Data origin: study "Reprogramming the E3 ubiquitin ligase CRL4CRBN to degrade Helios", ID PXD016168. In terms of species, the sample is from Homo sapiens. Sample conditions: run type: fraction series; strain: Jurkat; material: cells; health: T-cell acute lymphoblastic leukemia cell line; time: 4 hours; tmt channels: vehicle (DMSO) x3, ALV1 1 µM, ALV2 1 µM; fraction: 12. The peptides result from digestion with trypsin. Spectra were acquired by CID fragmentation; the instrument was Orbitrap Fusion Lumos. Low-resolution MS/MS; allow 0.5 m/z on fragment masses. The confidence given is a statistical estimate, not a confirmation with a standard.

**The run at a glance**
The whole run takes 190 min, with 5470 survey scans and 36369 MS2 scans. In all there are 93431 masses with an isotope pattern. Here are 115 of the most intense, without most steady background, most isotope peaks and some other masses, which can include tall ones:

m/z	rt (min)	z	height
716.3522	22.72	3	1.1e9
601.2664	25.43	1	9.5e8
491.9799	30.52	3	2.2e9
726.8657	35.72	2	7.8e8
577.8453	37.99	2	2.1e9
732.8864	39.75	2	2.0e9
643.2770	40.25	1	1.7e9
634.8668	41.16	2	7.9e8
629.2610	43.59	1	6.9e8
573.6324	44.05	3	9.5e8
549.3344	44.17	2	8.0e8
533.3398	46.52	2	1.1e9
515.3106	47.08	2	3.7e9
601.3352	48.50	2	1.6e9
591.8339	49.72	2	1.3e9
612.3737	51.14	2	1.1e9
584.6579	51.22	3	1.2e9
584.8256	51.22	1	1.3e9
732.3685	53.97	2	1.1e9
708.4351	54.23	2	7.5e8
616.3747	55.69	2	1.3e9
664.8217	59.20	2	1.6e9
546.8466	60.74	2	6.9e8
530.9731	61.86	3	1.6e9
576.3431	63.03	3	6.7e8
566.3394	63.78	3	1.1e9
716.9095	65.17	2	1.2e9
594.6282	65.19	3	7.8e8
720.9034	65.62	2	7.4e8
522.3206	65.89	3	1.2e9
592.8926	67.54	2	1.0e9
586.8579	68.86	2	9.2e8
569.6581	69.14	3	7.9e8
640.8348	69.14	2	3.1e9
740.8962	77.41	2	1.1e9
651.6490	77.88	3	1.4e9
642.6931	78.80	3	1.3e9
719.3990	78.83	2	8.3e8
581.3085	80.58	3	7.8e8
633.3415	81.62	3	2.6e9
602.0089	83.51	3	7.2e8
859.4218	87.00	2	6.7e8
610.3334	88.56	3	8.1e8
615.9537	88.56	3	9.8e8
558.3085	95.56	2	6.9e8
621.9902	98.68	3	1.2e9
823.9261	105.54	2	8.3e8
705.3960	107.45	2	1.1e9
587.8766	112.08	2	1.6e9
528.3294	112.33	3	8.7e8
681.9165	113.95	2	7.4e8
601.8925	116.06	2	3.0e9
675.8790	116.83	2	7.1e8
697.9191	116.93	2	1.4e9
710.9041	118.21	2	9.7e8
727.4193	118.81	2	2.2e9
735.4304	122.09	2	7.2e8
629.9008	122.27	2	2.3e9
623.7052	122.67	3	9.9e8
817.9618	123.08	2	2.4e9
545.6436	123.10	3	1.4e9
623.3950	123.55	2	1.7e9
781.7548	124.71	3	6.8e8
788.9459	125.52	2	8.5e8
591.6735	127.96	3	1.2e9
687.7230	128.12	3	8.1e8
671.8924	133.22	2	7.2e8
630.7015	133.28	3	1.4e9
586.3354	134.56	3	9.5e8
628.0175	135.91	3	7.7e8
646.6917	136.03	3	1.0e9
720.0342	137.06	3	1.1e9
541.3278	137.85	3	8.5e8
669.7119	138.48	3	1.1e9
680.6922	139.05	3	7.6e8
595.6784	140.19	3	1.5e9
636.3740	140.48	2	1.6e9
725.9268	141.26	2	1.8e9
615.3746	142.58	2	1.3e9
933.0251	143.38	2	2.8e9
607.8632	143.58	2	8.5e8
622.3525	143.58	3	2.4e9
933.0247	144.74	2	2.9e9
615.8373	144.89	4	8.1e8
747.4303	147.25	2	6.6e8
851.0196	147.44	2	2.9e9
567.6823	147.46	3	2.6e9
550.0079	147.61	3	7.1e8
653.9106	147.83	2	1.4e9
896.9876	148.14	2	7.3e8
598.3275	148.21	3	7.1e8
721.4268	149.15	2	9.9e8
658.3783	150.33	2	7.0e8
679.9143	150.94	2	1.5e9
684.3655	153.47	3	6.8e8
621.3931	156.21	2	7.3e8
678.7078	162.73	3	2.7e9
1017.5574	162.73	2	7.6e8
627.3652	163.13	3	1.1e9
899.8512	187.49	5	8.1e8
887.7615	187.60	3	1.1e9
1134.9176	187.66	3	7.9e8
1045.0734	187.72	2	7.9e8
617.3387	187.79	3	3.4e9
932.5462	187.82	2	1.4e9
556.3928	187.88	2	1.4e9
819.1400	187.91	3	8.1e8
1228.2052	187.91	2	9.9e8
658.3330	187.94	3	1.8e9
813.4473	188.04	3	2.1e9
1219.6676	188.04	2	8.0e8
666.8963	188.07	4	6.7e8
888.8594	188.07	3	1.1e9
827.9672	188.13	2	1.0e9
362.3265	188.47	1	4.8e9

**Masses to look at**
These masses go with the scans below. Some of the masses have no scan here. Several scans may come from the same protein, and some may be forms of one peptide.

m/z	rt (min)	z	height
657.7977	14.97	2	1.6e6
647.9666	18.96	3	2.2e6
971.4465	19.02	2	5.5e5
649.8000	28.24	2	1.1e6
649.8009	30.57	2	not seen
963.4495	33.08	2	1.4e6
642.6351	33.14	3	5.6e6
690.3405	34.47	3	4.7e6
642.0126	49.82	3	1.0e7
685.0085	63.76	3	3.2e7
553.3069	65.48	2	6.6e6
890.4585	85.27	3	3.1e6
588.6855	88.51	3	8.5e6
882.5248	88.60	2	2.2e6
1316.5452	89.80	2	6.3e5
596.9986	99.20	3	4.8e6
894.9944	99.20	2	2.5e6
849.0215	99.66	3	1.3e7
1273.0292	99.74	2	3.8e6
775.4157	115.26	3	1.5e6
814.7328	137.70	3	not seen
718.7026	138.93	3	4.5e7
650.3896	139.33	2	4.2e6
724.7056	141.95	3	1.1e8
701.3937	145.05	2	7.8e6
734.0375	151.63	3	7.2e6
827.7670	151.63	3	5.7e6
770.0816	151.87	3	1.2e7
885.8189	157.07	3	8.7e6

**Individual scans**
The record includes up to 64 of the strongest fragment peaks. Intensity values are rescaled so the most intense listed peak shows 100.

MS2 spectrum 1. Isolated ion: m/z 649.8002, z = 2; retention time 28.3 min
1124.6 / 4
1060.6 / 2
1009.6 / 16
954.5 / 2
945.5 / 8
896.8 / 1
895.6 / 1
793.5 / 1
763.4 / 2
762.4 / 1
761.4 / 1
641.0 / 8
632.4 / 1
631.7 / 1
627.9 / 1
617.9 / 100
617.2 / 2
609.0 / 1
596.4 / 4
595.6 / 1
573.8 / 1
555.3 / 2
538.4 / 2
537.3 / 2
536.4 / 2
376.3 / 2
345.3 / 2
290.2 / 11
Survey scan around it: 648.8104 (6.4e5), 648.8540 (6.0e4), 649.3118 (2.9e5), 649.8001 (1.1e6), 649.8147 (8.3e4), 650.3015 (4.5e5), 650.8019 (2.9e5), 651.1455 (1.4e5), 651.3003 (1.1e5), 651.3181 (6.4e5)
Ions assigned: 290.2 = y2 | 345.3 = b1 | 793.5 = b5 | 1009.6 = b7 | 1124.6 = b8 | 641.0 = parent-H2O^2
What it could be: {"[TMT6plex]-DMM[Oxidation]GLTDDR": 0.55, "[TMT6plex]-DM[Oxidation]MGLTDDR": 0.40}

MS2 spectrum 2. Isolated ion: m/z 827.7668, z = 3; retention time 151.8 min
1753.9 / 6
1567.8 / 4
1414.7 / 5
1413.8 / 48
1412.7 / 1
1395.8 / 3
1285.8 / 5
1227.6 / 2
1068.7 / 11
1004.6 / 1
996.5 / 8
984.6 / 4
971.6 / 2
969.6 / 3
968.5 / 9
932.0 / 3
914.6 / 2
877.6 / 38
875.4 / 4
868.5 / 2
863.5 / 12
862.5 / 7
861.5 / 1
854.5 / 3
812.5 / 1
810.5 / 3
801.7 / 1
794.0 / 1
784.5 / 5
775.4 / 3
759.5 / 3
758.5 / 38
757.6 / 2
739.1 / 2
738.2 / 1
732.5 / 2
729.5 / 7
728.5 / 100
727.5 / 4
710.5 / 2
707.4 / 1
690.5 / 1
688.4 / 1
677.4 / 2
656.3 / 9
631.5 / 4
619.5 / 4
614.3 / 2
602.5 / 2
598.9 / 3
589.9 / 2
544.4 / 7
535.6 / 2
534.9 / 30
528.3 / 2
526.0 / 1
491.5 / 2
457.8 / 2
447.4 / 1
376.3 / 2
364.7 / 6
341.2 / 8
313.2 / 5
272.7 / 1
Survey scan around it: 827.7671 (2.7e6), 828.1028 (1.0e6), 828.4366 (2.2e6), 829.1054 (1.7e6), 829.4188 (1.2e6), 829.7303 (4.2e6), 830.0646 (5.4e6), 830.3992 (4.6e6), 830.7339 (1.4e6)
Ions assigned: 376.3 = y1 | 447.4 = y2 | 544.4 = y3 | 631.5 = y4 | 728.5 = y5 | 364.7 = y5^2 | 914.6 = y6 | 971.6 = y7 | 1068.7 = y8 | 534.9 = y8^2 | 598.9 = y9^2 | 862.5 = y14^2 | 602.5 = b4 | 758.5 = b6 | 984.6 = b8 | 1285.8 = b11 | 1413.8 = b12 | 1567.8 = b14 | 784.5 = b14^2 | 1753.9 = b15 | 877.6 = b15^2 | 710.5 = y5-H2O | 1395.8 = b12-H2O | 775.4 = b14-H2O^2 | 868.5 = b15-H2O^2 | 729.5 = y5 isotope | 759.5 = b6 isotope | 1414.7 = b12 isotope
What it could be: {"[TMT6plex]-LGMAGVPEDGEQPGWPSPAK[TMT6plex]": 0.99}

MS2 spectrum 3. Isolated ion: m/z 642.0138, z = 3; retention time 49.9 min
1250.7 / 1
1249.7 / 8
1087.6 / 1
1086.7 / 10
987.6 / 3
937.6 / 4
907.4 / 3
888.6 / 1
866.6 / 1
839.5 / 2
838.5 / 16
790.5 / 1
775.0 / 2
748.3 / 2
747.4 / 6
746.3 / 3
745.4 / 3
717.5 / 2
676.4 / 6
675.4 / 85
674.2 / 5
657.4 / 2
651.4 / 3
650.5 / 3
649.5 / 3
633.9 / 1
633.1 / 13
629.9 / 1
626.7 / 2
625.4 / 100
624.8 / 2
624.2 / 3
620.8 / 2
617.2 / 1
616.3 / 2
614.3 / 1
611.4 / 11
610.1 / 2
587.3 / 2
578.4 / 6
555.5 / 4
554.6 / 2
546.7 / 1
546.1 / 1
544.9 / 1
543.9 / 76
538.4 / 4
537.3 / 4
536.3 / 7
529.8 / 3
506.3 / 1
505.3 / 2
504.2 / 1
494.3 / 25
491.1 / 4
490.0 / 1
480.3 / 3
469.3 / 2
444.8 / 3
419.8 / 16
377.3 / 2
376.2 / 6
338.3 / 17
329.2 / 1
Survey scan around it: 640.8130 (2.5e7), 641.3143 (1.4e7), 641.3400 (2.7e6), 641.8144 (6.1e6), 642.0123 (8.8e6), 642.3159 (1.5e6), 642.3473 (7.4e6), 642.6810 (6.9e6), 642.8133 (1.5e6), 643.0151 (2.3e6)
Ions assigned: 376.2 = y1 | 578.4 = y3 | 675.4 = y4 | 338.3 = y4^2 | 838.5 = y5 | 419.8 = y5^2 | 937.6 = y6 | 469.3 = y6^2 | 444.8 = b6^2 | 987.6 = b7 | 494.3 = b7^2 | 1086.7 = b8 | 543.9 = b8^2 | 1249.7 = b9 | 625.4 = b9^2 | 674.2 = b10^2 | 657.4 = y4-H2O | 611.4 = b4-NH3 | 377.3 = y1 isotope | 676.4 = y4 isotope | 839.5 = y5 isotope | 1087.6 = b8 isotope | 1250.7 = b9 isotope
What it could be: {"[TMT6plex]-HSSSPYVVYPSDK[TMT6plex]": 0.99}

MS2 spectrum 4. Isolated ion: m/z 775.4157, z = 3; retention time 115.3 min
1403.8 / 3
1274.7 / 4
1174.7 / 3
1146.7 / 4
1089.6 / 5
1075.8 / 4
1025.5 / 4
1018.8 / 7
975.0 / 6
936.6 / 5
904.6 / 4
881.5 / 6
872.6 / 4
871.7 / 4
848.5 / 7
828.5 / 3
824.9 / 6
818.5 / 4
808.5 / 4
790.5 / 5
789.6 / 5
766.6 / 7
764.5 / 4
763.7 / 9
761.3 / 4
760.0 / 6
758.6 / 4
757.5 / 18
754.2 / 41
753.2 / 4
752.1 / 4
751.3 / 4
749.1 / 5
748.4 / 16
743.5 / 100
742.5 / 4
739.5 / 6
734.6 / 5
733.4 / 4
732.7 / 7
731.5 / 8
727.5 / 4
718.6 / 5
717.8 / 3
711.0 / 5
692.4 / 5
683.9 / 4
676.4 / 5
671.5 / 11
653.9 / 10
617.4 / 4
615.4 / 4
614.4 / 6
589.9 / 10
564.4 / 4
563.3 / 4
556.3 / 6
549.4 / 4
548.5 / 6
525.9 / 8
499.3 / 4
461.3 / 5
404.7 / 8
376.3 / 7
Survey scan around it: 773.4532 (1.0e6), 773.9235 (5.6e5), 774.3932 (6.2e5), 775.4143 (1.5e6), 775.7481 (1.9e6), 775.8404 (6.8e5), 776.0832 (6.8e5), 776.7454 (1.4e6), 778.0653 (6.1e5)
Ions assigned: 563.3 = y4 | 676.4 = y5 | 789.6 = y6 | 1146.7 = y9 | 1274.7 = y10 | 671.5 = b4 | 808.5 = b5 | 589.9 = b8^2 | 653.9 = b9^2 | 711.0 = b10^2 | 824.9 = b12^2 | 881.5 = b13^2 | 1075.8 = b16^2
What it could be: {"[TMT6plex]-EIAQHLEQQNDLLQM[Oxidation]IR": 0.99}

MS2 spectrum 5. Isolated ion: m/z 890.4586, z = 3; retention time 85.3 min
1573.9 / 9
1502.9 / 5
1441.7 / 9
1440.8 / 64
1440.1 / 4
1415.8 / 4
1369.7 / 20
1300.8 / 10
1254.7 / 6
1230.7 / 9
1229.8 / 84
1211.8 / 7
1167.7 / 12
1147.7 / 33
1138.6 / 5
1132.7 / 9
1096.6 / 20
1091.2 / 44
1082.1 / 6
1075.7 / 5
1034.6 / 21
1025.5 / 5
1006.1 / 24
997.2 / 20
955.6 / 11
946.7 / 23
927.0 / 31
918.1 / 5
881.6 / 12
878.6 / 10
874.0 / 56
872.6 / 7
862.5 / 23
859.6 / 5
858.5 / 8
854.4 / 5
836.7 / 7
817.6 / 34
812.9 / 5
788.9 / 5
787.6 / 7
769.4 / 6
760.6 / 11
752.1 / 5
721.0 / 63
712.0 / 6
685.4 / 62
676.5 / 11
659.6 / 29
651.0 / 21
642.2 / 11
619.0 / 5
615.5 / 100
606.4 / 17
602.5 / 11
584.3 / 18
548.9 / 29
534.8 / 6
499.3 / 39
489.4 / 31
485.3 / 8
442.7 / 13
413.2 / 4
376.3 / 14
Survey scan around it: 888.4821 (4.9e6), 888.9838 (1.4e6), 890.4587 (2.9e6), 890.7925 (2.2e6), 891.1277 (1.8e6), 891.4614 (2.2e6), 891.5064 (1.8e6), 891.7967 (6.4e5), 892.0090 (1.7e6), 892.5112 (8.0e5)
Ions assigned: 376.3 = y1 | 489.4 = y2 | 602.5 = y3 | 659.6 = y4 | 760.6 = y5 | 817.6 = y6 | 946.7 = y7 | 1075.7 = y8 | 1132.7 = y9 | 1229.8 = y10 | 615.5 = y10^2 | 1300.8 = y11 | 651.0 = y11^2 | 1415.8 = y12 | 1502.9 = y13 | 752.1 = y13^2 | 1573.9 = y14 | 787.6 = y14^2 | 442.7 = b5^2 | 1096.6 = b7 | 548.9 = b7^2 | 1167.7 = b8 | 584.3 = b8^2 | 1254.7 = b9 | 1369.7 = b10 | 685.4 = b10^2 | 1440.8 = b11 | 721.0 = b11^2 | 769.4 = b12^2 | 862.5 = b14^2 | 927.0 = b15^2 | 955.6 = b16^2 | 1006.1 = b17^2 | 1034.6 = b18^2 | 1091.2 = b19^2 | 1147.7 = b20^2 | 1211.8 = y10-H2O | 606.4 = y10-H2O^2 | 676.5 = b10-H2O^2 | 712.0 = b11-H2O^2 | 788.9 = b13-H2O^2 | 918.1 = b15-H2O^2 | 997.2 = b17-H2O^2 | 1025.5 = b18-H2O^2 | 1082.1 = b19-H2O^2 | 1138.6 = b20-H2O^2 | 499.3 = a2 or b6^2 | 642.2 = b3 or y11-H2O^2 | 1230.7 = y10 isotope | 1441.7 = b11 isotope
What it could be: {"[TMT6plex]-HC[Carbamidomethyl]DQNLVASDAPGEEGTGILK[TMT6plex]": 0.99}

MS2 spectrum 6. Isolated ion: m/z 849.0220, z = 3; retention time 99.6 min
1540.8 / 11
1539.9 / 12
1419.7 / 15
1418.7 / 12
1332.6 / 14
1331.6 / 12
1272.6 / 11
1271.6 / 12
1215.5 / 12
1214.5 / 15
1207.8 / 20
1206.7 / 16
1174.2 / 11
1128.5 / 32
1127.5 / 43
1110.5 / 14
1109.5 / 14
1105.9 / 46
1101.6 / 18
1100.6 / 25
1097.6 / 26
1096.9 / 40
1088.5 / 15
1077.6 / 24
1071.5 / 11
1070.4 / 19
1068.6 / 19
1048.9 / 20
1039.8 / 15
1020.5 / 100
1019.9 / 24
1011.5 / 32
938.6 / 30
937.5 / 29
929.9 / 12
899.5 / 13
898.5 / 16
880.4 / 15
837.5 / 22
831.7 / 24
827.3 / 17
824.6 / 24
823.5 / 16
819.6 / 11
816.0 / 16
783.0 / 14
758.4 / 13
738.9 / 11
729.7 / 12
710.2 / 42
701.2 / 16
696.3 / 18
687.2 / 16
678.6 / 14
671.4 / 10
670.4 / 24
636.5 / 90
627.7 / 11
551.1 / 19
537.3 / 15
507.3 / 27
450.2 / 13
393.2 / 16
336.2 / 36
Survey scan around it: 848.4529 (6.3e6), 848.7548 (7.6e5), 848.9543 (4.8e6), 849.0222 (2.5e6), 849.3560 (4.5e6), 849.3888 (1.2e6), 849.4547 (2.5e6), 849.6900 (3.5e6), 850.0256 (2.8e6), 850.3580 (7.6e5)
Ions assigned: 336.2 = y3 | 393.2 = y4 | 450.2 = y5 | 507.3 = y6 | 670.4 = y7 | 898.5 = y10 | 1070.4 = y12 | 1127.5 = y13 | 1331.6 = y15 | 537.3 = b3 | 823.5 = b7 | 937.5 = b9 | 1100.6 = b10 | 1214.5 = b11 | 1271.6 = b12 | 636.5 = b12^2 | 1418.7 = b13 | 710.2 = b13^2 | 824.6 = b16^2 | 938.6 = b19^2 | 1019.9 = b20^2 | 1105.9 = b23^2 | 1109.5 = y13-H2O | 1110.5 = y13-NH3 | 880.4 = b8 or y10-H2O | 671.4 = y7 isotope | 1071.5 = y12 isotope | 1101.6 = b10 isotope | 1128.5 = y13 isotope | 1215.5 = b11 isotope | 1272.6 = b12 isotope
What it could be: {"[TMT6plex]-GSYGGGDGGYNGFGGDGGNYGGGPGY": 0.99}

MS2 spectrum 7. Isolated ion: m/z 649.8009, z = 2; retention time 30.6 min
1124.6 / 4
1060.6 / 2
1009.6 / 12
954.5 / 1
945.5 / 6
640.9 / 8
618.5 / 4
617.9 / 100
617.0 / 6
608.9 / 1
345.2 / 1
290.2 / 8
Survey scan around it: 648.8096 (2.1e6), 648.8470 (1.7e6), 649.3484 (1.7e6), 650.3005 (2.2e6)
Ions assigned: 290.2 = y2 | 954.5 = y8 | 345.2 = b1 | 1009.6 = b7 | 1124.6 = b8 | 640.9 = parent-H2O^2
What it could be: {"[TMT6plex]-DMM[Oxidation]GLTDDR": 0.50, "[TMT6plex]-DM[Oxidation]MGLTDDR": 0.40}

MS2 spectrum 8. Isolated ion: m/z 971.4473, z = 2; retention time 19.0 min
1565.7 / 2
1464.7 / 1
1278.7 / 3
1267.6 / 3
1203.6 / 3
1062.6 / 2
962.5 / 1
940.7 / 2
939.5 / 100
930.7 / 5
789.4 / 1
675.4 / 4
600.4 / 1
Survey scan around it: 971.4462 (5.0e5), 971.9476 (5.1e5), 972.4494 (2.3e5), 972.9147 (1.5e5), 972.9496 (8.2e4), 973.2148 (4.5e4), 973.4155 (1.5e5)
Ions assigned: 675.4 = y6 | 789.4 = y7 | 1278.7 = y11 | 1464.7 = y13 | 1565.7 = y14 | 1267.6 = b9
What it could be: {"[TMT6plex]-M[Oxidation]TGESEC[Carbamidomethyl]LNPSTQSR": 0.90}

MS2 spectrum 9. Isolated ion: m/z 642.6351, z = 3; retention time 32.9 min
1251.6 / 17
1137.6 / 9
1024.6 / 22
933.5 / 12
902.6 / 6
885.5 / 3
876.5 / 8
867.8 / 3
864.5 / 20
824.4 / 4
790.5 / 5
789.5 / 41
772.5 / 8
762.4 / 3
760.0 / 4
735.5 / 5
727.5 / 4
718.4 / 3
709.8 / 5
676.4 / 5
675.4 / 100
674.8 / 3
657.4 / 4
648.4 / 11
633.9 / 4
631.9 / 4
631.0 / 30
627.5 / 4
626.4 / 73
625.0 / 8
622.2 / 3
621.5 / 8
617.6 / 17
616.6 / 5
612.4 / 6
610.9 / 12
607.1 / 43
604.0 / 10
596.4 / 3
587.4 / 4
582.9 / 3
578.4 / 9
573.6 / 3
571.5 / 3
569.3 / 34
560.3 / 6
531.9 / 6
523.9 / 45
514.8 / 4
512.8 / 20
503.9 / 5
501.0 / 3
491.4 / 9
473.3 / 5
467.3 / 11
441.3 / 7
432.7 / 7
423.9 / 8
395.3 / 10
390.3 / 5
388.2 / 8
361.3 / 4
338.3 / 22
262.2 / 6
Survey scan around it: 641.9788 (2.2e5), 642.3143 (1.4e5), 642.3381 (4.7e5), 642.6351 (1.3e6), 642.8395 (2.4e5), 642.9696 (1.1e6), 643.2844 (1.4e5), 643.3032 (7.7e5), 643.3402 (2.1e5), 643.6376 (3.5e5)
Relative to scan 8, the neutral mass is about 16.00 Da lighter. Recurring here: scan 8's y6 and y7. Shifted by that mass: that scan's b9 to 1251.6.
Ions assigned: 262.2 = y2 | 390.3 = y3 | 578.4 = y5 | 675.4 = y6 | 338.3 = y6^2 | 789.5 = y7 | 395.3 = y7^2 | 902.6 = y8 | 531.9 = y9^2 | 596.4 = y10^2 | 361.3 = b1 | 648.4 = b4 | 735.5 = b5 | 864.5 = b6 | 1024.6 = b7 | 512.8 = b7^2 | 1137.6 = b8 | 569.3 = b8^2 | 1251.6 = b9 | 626.4 = b9^2 | 876.5 = b14^2 | 473.3 = y4-H2O | 657.4 = y6-H2O | 772.5 = y7-NH3 | 885.5 = y8-NH3 | 631.0 = y11-H2O^2 | 503.9 = b7-H2O^2 | 617.6 = b9-H2O^2 | 760.0 = b12-H2O^2 | 491.4 = y4 or a3 | 676.4 = y6 isotope | 790.5 = y7 isotope
What it could be: {"[TMT6plex]-MTGESEC[Carbamidomethyl]LNPSTQSR": 0.99}

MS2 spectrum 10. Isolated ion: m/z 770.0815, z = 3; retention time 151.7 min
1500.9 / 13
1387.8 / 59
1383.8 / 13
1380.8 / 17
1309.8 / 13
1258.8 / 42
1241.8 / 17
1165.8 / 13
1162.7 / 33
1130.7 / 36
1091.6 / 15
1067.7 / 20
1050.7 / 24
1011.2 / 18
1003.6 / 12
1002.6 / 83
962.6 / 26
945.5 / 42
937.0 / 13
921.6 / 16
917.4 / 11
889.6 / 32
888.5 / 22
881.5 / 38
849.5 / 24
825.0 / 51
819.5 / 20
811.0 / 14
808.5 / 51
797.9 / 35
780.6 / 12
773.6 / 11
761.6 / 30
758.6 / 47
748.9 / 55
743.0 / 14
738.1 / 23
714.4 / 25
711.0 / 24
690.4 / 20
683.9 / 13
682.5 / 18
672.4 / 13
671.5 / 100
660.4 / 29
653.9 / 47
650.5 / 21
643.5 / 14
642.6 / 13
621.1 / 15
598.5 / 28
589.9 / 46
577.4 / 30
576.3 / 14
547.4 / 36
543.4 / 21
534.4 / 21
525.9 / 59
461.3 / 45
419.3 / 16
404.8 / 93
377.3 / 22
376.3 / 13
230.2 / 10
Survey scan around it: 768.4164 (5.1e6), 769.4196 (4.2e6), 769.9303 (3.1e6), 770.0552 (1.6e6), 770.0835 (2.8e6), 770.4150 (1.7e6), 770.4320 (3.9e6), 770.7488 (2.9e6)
Compared with scan 4, this peptide measures about 16.00 Da lighter. The peaks in common include that scan's b4, b5, b8^2, b9^2, b10^2, b12^2 and b13^2. Moved by the same mass, divided by the ion's charge: that scan's b16^2 to 1067.7, y4 to 547.4, y5 to 660.4, y6 to 773.6, y9 to 1130.7.
Ions assigned: 419.3 = y3 | 547.4 = y4 | 660.4 = y5 | 773.6 = y6 | 888.5 = y7 | 1002.6 = y8 | 1130.7 = y9 | 1258.8 = y10 | 1387.8 = y11 | 1500.9 = y12 | 819.5 = y13^2 | 543.4 = b3 | 671.5 = b4 | 808.5 = b5 | 404.8 = b5^2 | 921.6 = b6 | 461.3 = b6^2 | 1050.7 = b7 | 525.9 = b7^2 | 589.9 = b8^2 | 653.9 = b9^2 | 711.0 = b10^2 | 825.0 = b12^2 | 881.5 = b13^2 | 945.5 = b14^2 | 1011.2 = b15^2 | 1067.7 = b16^2 | 621.1 = y10-H2O^2 | 643.5 = y5-NH3 or a4 | 672.4 = b4 isotope | 1003.6 = y8 isotope
What it could be: {"[TMT6plex]-EIAQHLEQQNDLLQMIR": 0.99}

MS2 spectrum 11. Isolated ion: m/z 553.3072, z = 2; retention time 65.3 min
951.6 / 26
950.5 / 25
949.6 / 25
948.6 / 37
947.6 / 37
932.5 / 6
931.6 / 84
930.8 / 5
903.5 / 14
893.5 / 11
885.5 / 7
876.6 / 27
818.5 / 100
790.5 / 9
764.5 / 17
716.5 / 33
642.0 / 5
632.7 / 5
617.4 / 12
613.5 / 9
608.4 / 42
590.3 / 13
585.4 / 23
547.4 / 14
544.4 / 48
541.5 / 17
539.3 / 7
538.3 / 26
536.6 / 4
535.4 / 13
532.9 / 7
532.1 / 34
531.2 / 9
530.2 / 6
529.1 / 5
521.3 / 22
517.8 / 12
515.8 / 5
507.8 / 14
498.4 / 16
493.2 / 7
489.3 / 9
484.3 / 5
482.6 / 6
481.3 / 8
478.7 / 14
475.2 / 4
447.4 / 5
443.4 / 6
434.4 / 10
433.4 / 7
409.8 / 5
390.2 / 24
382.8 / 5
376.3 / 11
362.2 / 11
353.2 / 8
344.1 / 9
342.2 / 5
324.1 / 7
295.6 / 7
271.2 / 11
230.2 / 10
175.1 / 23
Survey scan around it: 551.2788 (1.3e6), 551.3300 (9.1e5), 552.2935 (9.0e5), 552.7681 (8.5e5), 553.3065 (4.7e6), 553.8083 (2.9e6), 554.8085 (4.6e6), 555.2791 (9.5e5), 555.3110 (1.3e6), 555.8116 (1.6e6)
Ions assigned: 175.1 = y1 | 498.4 = y4 | 585.4 = y5 | 716.5 = y6 | 390.2 = b1 | 521.3 = b2 | 608.4 = b3 | 818.5 = b5 | 931.6 = b6 | 271.2 = y2-NH3 | 481.3 = y4-NH3 | 590.3 = b3-H2O | 362.2 = a1 | 493.2 = a2 | 790.5 = a5 | 903.5 = a6 | 544.4 = parent-H2O^2 | 932.5 = b6 isotope
What it could be: {"[TMT6plex]-C[Carbamidomethyl]MSPLLR": 0.98}

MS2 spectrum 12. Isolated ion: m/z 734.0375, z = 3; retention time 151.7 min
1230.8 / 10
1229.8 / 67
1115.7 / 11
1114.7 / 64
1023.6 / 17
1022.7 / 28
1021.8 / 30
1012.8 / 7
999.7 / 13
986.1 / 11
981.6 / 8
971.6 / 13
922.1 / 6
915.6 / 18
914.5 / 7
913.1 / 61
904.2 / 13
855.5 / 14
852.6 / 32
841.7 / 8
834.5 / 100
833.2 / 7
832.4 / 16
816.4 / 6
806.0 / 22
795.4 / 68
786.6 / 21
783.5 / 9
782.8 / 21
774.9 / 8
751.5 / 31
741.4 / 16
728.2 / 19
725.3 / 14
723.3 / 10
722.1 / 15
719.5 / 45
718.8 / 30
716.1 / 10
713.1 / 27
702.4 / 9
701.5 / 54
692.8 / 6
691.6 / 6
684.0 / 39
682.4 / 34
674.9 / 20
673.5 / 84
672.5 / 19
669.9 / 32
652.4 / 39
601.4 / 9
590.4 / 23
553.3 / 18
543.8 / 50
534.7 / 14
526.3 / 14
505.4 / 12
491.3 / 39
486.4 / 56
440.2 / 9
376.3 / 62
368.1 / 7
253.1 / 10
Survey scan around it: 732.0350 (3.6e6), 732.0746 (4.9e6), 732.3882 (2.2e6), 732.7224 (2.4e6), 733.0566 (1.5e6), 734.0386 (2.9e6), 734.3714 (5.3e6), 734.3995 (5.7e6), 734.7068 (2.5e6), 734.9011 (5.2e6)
Ions assigned: 376.3 = y1 | 491.3 = y2 | 590.4 = y3 | 719.5 = y4 | 834.5 = y5 | 971.6 = y6 | 486.4 = y6^2 | 543.8 = y7^2 | 601.4 = y8^2 | 725.3 = y10^2 | 774.9 = y11^2 | 505.4 = b3 | 652.4 = b4 | 751.5 = b5 | 852.6 = b6 | 999.7 = b7 | 1114.7 = b8 | 1229.8 = b9 | 684.0 = b10^2 | 741.4 = b11^2 | 806.0 = b12^2 | 855.5 = b13^2 | 913.1 = b14^2 | 701.5 = y4-H2O | 816.4 = y5-H2O | 981.6 = b7-H2O | 904.2 = b14-H2O^2 | 674.9 = y9^2 or b10-H2O^2 | 728.2 = parent-H2O^3 | 702.4 = y4-H2O isotope | 1115.7 = b8 isotope | 1230.8 = b9 isotope
What it could be: {"[TMT6plex]-GFAFVTFDDHDT[Formyl]VDK[TMT6plex]": 0.90}

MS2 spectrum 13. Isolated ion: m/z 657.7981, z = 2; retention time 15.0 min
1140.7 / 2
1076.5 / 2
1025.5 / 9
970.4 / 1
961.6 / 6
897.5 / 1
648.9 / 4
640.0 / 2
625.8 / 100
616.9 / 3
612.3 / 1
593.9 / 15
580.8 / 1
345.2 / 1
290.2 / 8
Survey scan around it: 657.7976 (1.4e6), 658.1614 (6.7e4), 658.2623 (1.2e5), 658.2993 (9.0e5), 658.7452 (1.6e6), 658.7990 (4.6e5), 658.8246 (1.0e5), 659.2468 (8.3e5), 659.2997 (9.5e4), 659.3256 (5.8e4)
Ions assigned: 290.2 = y2 | 970.4 = y8 | 345.2 = b1 | 1025.5 = b7 | 1140.7 = b8 | 648.9 = parent-H2O^2
What it could be: {"[TMT6plex]-DM[Oxidation]M[Oxidation]GLTDDR": 0.90}

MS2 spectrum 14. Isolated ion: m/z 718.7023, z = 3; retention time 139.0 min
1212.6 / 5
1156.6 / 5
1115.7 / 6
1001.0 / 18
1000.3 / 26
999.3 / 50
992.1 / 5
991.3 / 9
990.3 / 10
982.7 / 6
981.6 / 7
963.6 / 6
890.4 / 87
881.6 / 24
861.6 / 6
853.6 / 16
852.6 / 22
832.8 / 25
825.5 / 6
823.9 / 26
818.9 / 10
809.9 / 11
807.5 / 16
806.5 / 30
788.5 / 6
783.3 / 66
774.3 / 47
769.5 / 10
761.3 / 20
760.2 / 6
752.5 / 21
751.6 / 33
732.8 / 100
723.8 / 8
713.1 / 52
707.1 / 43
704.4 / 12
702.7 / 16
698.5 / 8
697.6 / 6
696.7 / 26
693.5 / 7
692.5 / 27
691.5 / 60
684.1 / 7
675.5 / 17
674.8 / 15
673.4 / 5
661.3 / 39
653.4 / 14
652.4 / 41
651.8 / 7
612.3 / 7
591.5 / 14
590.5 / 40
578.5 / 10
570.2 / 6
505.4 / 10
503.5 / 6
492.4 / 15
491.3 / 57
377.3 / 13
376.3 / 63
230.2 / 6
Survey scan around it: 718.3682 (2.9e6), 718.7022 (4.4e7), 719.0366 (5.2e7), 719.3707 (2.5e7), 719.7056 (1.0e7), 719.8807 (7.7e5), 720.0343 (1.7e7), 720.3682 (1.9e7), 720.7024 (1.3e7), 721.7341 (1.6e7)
Ions assigned: 376.3 = y1 | 491.3 = y2 | 590.5 = y3 | 691.5 = y4 | 806.5 = y5 | 578.5 = y8^2 | 651.8 = y9^2 | 702.7 = y10^2 | 825.5 = y12^2 | 505.4 = b3 | 652.4 = b4 | 852.6 = b6 | 674.8 = b10^2 | 732.8 = b11^2 | 783.3 = b12^2 | 832.8 = b13^2 | 890.4 = b14^2 | 673.4 = y4-H2O | 788.5 = y5-H2O | 981.6 = b7-H2O | 751.6 = b5 or y11^2 | 713.1 = parent-H2O^3 | 377.3 = y1 isotope | 492.4 = y2 isotope | 591.5 = y3 isotope | 653.4 = b4 isotope | 692.5 = y4 isotope | 807.5 = y5 isotope
What it could be: {"[TMT6plex]-GFAFVTFDD[Dehydrated]HDTVDK[TMT6plex]": 0.40, "[TMT6plex]-GFAFVTFD[Dehydrated]DHDTVDK[TMT6plex]": 0.40}

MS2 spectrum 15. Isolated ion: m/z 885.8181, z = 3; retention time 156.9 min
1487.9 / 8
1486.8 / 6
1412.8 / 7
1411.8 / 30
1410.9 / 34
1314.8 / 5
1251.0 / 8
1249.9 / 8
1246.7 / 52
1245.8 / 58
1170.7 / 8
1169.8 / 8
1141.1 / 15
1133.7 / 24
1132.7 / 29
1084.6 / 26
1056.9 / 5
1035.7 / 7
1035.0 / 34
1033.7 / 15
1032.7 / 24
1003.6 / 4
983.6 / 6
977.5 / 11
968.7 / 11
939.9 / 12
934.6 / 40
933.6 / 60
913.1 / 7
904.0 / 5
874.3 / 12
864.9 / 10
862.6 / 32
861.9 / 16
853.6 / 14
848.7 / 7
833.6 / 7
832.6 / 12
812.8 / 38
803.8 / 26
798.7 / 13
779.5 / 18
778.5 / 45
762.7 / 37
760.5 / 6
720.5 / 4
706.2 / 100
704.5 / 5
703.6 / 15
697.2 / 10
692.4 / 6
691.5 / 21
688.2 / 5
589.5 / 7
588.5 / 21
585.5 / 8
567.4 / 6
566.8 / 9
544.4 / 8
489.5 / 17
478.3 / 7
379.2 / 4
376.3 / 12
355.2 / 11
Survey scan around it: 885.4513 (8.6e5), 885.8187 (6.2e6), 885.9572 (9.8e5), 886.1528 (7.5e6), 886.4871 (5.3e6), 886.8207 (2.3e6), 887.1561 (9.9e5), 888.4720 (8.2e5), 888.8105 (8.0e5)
Ions assigned: 376.3 = y1 | 489.5 = y2 | 588.5 = y3 | 703.6 = y4 | 832.6 = y5 | 933.6 = y6 | 1032.7 = y7 | 1169.8 = y8 | 585.5 = y8^2 | 1410.9 = y11 | 706.2 = y11^2 | 762.7 = y12^2 | 939.9 = y15^2 | 1056.9 = y17^2 | 544.4 = b3 | 691.5 = b4 | 778.5 = b5 | 1003.6 = b7 | 1132.7 = b8 | 1245.8 = b9 | 1486.8 = b12 | 812.8 = b13^2 | 861.9 = b14^2 | 1035.0 = b17^2 | 1141.1 = b19^2 | 697.2 = y11-H2O^2 | 760.5 = b5-H2O | 589.5 = y3 isotope | 692.4 = b4 isotope | 704.5 = y4 isotope | 779.5 = b5 isotope | 833.6 = y5 isotope | 934.6 = y6 isotope | 1033.7 = y7 isotope | 1133.7 = b8 isotope | 1170.7 = y8 isotope | 1246.7 = b9 isotope | 1411.8 = y11 isotope
What it could be: {"[TMT6plex]-SNIFSPQELPGSHVTEDVLK[TMT6plex]": 0.99}

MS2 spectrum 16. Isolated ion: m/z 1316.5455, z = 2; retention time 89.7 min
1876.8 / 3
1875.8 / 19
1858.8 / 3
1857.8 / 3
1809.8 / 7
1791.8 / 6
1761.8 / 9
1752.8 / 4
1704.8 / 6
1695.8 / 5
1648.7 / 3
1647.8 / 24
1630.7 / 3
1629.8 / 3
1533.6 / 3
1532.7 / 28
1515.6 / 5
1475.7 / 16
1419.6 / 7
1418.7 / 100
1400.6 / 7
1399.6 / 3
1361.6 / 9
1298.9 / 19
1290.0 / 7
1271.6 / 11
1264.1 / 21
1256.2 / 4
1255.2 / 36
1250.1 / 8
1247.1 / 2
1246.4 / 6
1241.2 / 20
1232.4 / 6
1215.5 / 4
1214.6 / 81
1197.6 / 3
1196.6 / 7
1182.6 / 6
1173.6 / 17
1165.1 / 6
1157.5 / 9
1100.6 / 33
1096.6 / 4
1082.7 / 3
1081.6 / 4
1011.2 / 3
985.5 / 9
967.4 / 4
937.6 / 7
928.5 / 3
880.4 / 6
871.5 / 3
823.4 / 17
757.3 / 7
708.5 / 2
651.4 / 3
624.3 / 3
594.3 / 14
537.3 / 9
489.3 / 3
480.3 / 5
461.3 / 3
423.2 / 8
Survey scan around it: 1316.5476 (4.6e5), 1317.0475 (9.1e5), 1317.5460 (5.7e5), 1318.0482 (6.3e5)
Compared with scan 6, this peptide measures about 87.03 Da heavier. Recurring here: scan 6's b7, b9 and b12. Moved by the same mass: scan 6's y3 to 423.2 (y4 here), y4 to 480.3 (y5 here), y7 to 757.3 (y8 here), y10 to 985.5 (y11 here), y12 to 1157.5 (y13 here).
Ions assigned: 423.2 = y4 | 480.3 = y5 | 757.3 = y8 | 871.5 = y9 | 928.5 = y10 | 985.5 = y11 | 1157.5 = y13 | 1361.6 = y15 | 1532.7 = y17 | 1695.8 = y18 | 1752.8 = y19 | 1809.8 = y20 | 651.4 = b5 | 708.5 = b6 | 823.4 = b7 | 880.4 = b8 | 937.6 = b9 | 1271.6 = b12 | 1475.7 = b14 | 1647.8 = b16 | 1704.8 = b17 | 1761.8 = b18 | 1875.8 = b19 | 967.4 = y11-H2O | 1791.8 = y20-H2O | 1629.8 = b16-H2O | 1857.8 = b19-H2O | 537.3 = y6 or b3 | 594.3 = y7 or b4 | 1100.6 = b10 or y12 | 1214.6 = b11 or y14 | 1418.7 = y16 or b13 | 1533.6 = y17 isotope | 1648.7 = b16 isotope | 1876.8 = b19 isotope
What it could be: {"[TMT6plex]-GSYGGGDGGYNGFGGDGGNYGGGPGYS": 0.99}

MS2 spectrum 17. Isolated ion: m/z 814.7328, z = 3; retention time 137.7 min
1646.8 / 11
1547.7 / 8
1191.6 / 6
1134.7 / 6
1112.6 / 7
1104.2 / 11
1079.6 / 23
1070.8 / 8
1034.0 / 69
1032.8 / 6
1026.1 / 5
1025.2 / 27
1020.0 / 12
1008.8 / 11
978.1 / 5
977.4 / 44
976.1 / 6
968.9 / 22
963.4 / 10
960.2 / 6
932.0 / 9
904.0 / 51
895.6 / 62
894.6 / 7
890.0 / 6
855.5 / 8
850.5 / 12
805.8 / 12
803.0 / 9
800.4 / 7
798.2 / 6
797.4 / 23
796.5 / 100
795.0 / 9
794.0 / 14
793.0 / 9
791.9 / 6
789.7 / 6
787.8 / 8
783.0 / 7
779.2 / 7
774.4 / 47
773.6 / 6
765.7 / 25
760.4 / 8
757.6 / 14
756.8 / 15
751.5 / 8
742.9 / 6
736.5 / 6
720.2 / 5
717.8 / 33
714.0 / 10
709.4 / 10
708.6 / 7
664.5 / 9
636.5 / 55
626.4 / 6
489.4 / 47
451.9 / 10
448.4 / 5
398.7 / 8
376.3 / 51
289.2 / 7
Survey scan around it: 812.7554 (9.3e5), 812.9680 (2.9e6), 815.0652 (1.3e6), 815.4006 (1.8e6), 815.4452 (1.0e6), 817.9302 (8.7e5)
Ions assigned: 376.3 = y1 | 489.4 = y2 | 636.5 = y3 | 796.5 = y4 | 895.6 = y5 | 448.4 = y5^2 | 1008.8 = y6 | 626.4 = y8^2 | 1079.6 = y16^2 | 720.2 = y16^3 | 850.5 = b8 | 1191.6 = b11 | 717.8 = b13^2 | 1547.7 = b14 | 774.4 = b14^2 | 1646.8 = b15 | 904.0 = b16^2 | 977.4 = b17^2 | 1034.0 = b18^2 | 1070.8 = y16-H2O^2 | 1025.2 = b18-H2O^2 | 765.7 = b14-H2O^2 or b14-NH3^2 | 968.9 = b17-H2O^2 or b17-NH3^2 | 797.4 = y4 isotope
What it could be: {"NGLPDHTDPEDNEIVC[Carbamidomethyl]FLK[TMT6plex]": 0.99}

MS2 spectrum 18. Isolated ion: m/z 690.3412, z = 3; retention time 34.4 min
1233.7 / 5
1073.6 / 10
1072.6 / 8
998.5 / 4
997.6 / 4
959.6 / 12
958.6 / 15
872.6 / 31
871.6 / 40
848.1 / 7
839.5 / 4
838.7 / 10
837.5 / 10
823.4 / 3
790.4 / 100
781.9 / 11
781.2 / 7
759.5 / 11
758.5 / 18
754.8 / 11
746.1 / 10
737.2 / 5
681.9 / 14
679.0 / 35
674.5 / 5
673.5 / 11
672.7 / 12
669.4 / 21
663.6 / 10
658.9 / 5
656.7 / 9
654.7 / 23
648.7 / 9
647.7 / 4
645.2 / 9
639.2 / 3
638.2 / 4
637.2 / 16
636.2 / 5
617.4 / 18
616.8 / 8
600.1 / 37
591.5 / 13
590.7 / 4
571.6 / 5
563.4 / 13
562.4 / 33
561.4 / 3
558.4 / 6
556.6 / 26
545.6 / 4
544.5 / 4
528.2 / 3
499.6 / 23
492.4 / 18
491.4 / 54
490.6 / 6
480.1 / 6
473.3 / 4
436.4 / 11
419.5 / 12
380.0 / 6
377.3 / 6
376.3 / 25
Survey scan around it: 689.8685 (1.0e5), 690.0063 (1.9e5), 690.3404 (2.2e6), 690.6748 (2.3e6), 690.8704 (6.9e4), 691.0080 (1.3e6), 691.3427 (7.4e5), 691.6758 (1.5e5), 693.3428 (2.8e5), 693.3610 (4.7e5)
Ions assigned: 376.3 = y1 | 491.4 = y2 | 562.4 = y3 | 837.5 = y5 | 419.5 = y5^2 | 997.6 = y6 | 499.6 = y6^2 | 556.6 = y7^2 | 600.1 = y8^2 | 656.7 = y9^2 | 558.4 = b3 | 758.5 = b5 | 871.6 = b6 | 436.4 = b6^2 | 958.6 = b7 | 480.1 = b7^2 | 1072.6 = b8 | 616.8 = b9^2 | 754.8 = b11^2 | 473.3 = y2-H2O | 544.5 = y3-H2O | 669.4 = b4-H2O | 377.3 = y1 isotope | 492.4 = y2 isotope | 563.4 = y3 isotope | 759.5 = b5 isotope
What it could be: {"[TMT6plex]-QAEEALSNC[Carbamidomethyl]M[Oxidation]QADK[TMT6plex]": 0.99}

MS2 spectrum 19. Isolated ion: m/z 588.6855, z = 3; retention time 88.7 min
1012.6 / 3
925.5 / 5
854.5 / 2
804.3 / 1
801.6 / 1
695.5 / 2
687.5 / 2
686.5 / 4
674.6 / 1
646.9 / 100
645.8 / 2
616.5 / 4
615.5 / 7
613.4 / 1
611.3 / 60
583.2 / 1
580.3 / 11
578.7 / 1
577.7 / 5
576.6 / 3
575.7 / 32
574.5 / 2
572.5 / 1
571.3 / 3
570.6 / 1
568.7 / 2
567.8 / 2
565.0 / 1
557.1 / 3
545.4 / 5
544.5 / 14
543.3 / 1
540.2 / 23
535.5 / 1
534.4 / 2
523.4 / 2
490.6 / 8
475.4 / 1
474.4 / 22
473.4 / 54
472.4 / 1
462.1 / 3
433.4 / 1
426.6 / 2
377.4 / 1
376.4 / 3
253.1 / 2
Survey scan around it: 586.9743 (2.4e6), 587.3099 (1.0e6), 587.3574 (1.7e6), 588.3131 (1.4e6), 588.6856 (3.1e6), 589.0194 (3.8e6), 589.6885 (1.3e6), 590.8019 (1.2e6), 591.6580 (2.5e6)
Ions assigned: 376.4 = y1 | 473.4 = y2 | 544.5 = y3 | 615.5 = y4 | 686.5 = y5 | 1012.6 = y9 | 462.1 = b8^2 | 490.6 = b9^2 | 540.2 = b10^2 | 575.7 = b11^2 | 611.3 = b12^2 | 646.9 = b13^2 | 474.4 = y2 isotope | 545.4 = y3 isotope | 687.5 = y5 isotope
What it could be: {"[TMT6plex]-DPPGVGVAGVAAAPK[TMT6plex]": 0.99}

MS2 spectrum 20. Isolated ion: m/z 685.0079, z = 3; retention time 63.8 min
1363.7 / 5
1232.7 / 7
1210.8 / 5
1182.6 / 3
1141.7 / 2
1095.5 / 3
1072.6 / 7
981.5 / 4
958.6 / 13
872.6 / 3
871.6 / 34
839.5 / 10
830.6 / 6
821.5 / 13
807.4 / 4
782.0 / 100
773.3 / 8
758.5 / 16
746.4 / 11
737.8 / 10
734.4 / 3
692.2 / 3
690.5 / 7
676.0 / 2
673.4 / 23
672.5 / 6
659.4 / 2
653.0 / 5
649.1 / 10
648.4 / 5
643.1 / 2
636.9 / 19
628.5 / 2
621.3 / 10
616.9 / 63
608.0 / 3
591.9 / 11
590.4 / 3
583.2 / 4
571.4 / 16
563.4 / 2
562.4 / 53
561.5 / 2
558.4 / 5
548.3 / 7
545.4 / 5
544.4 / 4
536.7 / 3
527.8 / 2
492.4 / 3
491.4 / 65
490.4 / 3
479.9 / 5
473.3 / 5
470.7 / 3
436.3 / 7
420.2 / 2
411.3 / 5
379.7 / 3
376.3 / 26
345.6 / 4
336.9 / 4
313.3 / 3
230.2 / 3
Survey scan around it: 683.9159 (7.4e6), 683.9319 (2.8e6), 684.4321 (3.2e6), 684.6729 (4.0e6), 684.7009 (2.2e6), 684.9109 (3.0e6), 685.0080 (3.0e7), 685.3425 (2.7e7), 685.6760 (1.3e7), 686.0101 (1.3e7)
Against scan 18, this peptide measures about 16.00 Da lighter. The peaks in common include scan 18's b6, b7, b7^2, b8, b9^2, y1, y2 and y3. Moved by the same mass, divided by the ion's charge: scan 18's b11^2 to 746.4, y5 to 821.5, y6 to 981.5, y7^2 to 548.3, y8^2 to 591.9.
Ions assigned: 376.3 = y1 | 491.4 = y2 | 562.4 = y3 | 690.5 = y4 | 821.5 = y5 | 981.5 = y6 | 1095.5 = y7 | 548.3 = y7^2 | 1182.6 = y8 | 591.9 = y8^2 | 648.4 = y9^2 | 558.4 = b3 | 758.5 = b5 | 871.6 = b6 | 958.6 = b7 | 479.9 = b7^2 | 1072.6 = b8 | 1232.7 = b9 | 616.9 = b9^2 | 1363.7 = b10 | 746.4 = b11^2 | 782.0 = b12^2 | 473.3 = y2-H2O | 544.4 = y3-H2O | 545.4 = y3-NH3 | 672.5 = y4-H2O | 527.8 = b8-H2O^2 | 608.0 = b9-H2O^2 | 830.6 = b13-H2O^2 | 659.4 = a4 | 673.4 = b10-H2O^2 or y4-NH3 | 737.8 = b11-H2O^2 or b11-NH3^2 | 839.5 = b13^2 or y13-H2O^2 | 492.4 = y2 isotope | 563.4 = y3 isotope | 872.6 = b6 isotope
What it could be: {"[TMT6plex]-QAEEALSNC[Carbamidomethyl]MQADK[TMT6plex]": 0.99}

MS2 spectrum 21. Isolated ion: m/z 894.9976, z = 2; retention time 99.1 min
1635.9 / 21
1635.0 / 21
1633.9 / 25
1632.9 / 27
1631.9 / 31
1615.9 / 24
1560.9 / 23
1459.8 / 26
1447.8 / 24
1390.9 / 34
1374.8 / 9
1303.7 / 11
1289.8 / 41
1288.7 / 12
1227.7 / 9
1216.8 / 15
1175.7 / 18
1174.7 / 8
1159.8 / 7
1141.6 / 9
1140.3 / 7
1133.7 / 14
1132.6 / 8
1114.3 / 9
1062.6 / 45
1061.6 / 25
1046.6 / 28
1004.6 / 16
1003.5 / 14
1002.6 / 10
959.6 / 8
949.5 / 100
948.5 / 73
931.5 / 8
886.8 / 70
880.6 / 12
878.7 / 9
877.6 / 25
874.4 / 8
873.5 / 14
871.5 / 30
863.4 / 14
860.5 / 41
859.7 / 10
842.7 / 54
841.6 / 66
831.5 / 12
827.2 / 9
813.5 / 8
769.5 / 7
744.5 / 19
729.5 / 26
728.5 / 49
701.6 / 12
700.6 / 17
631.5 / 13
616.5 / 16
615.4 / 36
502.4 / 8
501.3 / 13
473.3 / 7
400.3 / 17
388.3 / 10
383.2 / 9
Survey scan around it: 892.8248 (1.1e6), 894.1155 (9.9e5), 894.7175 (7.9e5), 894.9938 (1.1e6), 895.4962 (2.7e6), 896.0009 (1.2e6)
Ions assigned: 400.3 = y3 | 948.5 = y8 | 1061.6 = y9 | 1174.7 = y10 | 1288.7 = y11 | 388.3 = b2 | 501.3 = b3 | 615.4 = b4 | 728.5 = b5 | 841.6 = b6 | 383.2 = y3-NH3 | 931.5 = y8-NH3 | 473.3 = a3 | 700.6 = a5 | 813.5 = a6 | 616.5 = b4 isotope | 729.5 = b5 isotope
What it could be: {"[TMT6plex]-TGINILPSNSYPQR": 0.98}

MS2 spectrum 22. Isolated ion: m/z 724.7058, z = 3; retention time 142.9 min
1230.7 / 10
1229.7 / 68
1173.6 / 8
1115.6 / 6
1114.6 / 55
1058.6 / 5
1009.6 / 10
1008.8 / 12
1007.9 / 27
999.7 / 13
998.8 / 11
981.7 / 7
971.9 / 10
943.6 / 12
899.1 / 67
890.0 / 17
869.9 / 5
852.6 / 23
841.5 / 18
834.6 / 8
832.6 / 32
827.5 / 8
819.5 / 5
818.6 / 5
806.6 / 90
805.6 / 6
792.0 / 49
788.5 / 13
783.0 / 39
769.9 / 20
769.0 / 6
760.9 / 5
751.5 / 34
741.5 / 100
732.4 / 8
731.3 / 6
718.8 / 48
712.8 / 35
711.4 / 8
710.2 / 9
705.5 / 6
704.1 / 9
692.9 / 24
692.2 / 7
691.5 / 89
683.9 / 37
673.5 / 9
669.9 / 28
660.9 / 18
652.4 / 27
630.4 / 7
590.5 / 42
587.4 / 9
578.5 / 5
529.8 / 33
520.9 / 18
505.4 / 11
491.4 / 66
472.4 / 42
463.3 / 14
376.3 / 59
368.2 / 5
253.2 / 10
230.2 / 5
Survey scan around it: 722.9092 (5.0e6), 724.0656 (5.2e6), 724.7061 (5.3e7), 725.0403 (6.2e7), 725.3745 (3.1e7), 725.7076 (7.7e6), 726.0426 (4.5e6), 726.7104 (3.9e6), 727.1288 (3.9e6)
Against scan 12, this peptide measures about 28.00 Da lighter. Shared peaks include scan 12's b7, b8, b9, b10^2, b11^2, y1, y2 and y3. Shifted by that mass, divided by the ion's charge: that scan's b12^2 to 792.0, b13^2 to 841.5, b14^2 to 899.1, y4 to 691.5, y5 to 806.6.
Ions assigned: 376.3 = y1 | 491.4 = y2 | 590.5 = y3 | 691.5 = y4 | 806.6 = y5 | 943.6 = y6 | 472.4 = y6^2 | 1058.6 = y7 | 529.8 = y7^2 | 1173.6 = y8 | 587.4 = y8^2 | 660.9 = y9^2 | 760.9 = y11^2 | 869.9 = y13^2 | 505.4 = b3 | 253.2 = b3^2 | 751.5 = b5 | 852.6 = b6 | 999.7 = b7 | 1114.6 = b8 | 1229.7 = b9 | 683.9 = b10^2 | 741.5 = b11^2 | 792.0 = b12^2 | 841.5 = b13^2 | 899.1 = b14^2 | 673.5 = y4-H2O | 788.5 = y5-H2O | 520.9 = y7-H2O^2 | 578.5 = y8-H2O^2 | 732.4 = b11-H2O^2 | 783.0 = b12-H2O^2 | 832.6 = b13-H2O^2 | 890.0 = b14-H2O^2 | 834.6 = b6-H2O or y12^2 | 718.8 = parent-H2O^3 | 1115.6 = b8 isotope | 1230.7 = b9 isotope
What it could be: {"[TMT6plex]-GFAFVTFDDHDTVDK[TMT6plex]": 0.99}

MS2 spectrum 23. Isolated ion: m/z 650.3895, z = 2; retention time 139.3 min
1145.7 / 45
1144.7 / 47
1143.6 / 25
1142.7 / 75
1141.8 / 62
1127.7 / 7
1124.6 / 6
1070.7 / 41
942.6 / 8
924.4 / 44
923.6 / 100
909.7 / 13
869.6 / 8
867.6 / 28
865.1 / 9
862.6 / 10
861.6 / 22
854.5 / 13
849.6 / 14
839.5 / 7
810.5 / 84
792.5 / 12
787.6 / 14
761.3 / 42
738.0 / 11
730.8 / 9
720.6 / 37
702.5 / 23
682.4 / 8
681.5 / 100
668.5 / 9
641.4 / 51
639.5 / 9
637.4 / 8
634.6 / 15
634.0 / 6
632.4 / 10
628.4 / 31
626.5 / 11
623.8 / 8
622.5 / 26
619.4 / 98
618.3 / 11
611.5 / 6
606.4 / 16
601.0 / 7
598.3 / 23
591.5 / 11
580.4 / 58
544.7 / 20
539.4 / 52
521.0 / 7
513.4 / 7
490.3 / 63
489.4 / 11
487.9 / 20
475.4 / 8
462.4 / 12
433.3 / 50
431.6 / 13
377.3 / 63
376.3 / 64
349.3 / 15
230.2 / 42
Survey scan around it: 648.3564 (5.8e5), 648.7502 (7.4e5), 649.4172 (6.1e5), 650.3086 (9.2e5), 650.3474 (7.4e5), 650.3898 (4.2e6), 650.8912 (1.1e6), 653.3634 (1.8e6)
Ions assigned: 376.3 = y1 | 433.3 = y2 | 580.4 = y3 | 681.5 = y4 | 810.5 = y5 | 923.6 = y6 | 490.3 = b2 | 619.4 = b3 | 720.6 = b4 | 867.6 = b5 | 792.5 = y5-H2O | 702.5 = b4-H2O | 849.6 = b5-H2O | 349.3 = a1 | 462.4 = a2 | 591.5 = a3 | 839.5 = a5 | 641.4 = parent-H2O^2 | 682.4 = y4 isotope | 924.4 = y6 isotope
What it could be: {"[TMT6plex]-FLETFGK[TMT6plex]": 0.99}

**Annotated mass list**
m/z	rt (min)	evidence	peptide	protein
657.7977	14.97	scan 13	[TMT6plex]-DM[Oxidation]M[Oxidation]GLTDDR	GAPVD1
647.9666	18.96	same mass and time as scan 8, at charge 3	[TMT6plex]-M[Oxidation]TGESEC[Carbamidomethyl]LNPSTQSR	SLK
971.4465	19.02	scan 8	[TMT6plex]-M[Oxidation]TGESEC[Carbamidomethyl]LNPSTQSR	SLK
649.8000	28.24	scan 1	[TMT6plex]-DMM[Oxidation]GLTDDR (site uncertain)	GAPVD1
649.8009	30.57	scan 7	[TMT6plex]-DMM[Oxidation]GLTDDR (site uncertain)	GAPVD1
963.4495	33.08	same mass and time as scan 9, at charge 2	[TMT6plex]-MTGESEC[Carbamidomethyl]LNPSTQSR	SLK
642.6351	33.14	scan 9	[TMT6plex]-MTGESEC[Carbamidomethyl]LNPSTQSR	SLK
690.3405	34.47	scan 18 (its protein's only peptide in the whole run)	[TMT6plex]-QAEEALSNC[Carbamidomethyl]M[Oxidation]QADK[TMT6plex]	JAKMIP1 (rests on one peptide)
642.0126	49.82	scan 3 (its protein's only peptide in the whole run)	[TMT6plex]-HSSSPYVVYPSDK[TMT6plex]	CEP57 (rests on one peptide)
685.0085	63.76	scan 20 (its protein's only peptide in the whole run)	[TMT6plex]-QAEEALSNC[Carbamidomethyl]MQADK[TMT6plex]	JAKMIP1 (rests on one peptide)
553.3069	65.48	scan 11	[TMT6plex]-C[Carbamidomethyl]MSPLLR	INTS6
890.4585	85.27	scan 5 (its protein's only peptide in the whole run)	[TMT6plex]-HC[Carbamidomethyl]DQNLVASDAPGEEGTGILK[TMT6plex]	MSANTD7 (rests on one peptide)
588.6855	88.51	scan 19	[TMT6plex]-DPPGVGVAGVAAAPK[TMT6plex]	ABL2
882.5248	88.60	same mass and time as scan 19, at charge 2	[TMT6plex]-DPPGVGVAGVAAAPK[TMT6plex]	ABL2
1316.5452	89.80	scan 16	[TMT6plex]-GSYGGGDGGYNGFGGDGGNYGGGPGYS	HNRNPA3
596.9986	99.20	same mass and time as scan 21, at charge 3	[TMT6plex]-TGINILPSNSYPQR	ALMS1
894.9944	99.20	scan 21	[TMT6plex]-TGINILPSNSYPQR	ALMS1
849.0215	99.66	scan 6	[TMT6plex]-GSYGGGDGGYNGFGGDGGNYGGGPGY	HNRNPA3
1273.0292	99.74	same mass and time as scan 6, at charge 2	[TMT6plex]-GSYGGGDGGYNGFGGDGGNYGGGPGY	HNRNPA3
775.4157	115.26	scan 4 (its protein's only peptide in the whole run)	[TMT6plex]-EIAQHLEQQNDLLQM[Oxidation]IR	NAIF1 (rests on one peptide)
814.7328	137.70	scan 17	NGLPDHTDPEDNEIVC[Carbamidomethyl]FLK[TMT6plex]	GAPVD1
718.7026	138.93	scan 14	[TMT6plex]-GFAFVTFDD[Dehydrated]HDTVDK[TMT6plex] (site uncertain)	HNRNPA3
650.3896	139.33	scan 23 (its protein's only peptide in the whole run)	[TMT6plex]-FLETFGK[TMT6plex]	IFT80 (rests on one peptide)
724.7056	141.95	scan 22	[TMT6plex]-GFAFVTFDDHDTVDK[TMT6plex]	HNRNPA3
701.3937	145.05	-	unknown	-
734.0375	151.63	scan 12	[TMT6plex]-GFAFVTFDDHDT[Formyl]VDK[TMT6plex]	HNRNPA3
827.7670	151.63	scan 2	[TMT6plex]-LGMAGVPEDGEQPGWPSPAK[TMT6plex]	ABL2
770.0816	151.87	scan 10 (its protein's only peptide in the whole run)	[TMT6plex]-EIAQHLEQQNDLLQMIR	NAIF1 (rests on one peptide)
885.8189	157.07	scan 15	[TMT6plex]-SNIFSPQELPGSHVTEDVLK[TMT6plex]	ALMS1

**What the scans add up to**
- Scans 1, 7, 13 and 17: 2 peptides of GTPase-activating protein and VPS9 domain-containing protein 1 (GAPVD1, Q14C86). These scans cover residues 637-645 and 1145-1163 of its 1478 residues.
- Scans 2 and 19: 2 peptides of Tyrosine-protein kinase ABL2 (ABL2, P42684). These scans cover residues 875-889 and 899-918 of its 1182 residues.
- Scans 6, 12, 14, 16 and 22: 3 peptides of Heterogeneous nuclear ribonucleoprotein A3 (HNRNPA3, P51991). These scans cover residues 168-182 and 258-284 of its 378 residues.
- Scans 15 and 21: 2 peptides of Centrosome-associated protein ALMS1 (ALMS1, Q8TCU4). These scans cover residues 1841-1854 and 2101-2120 of its 4168 residues.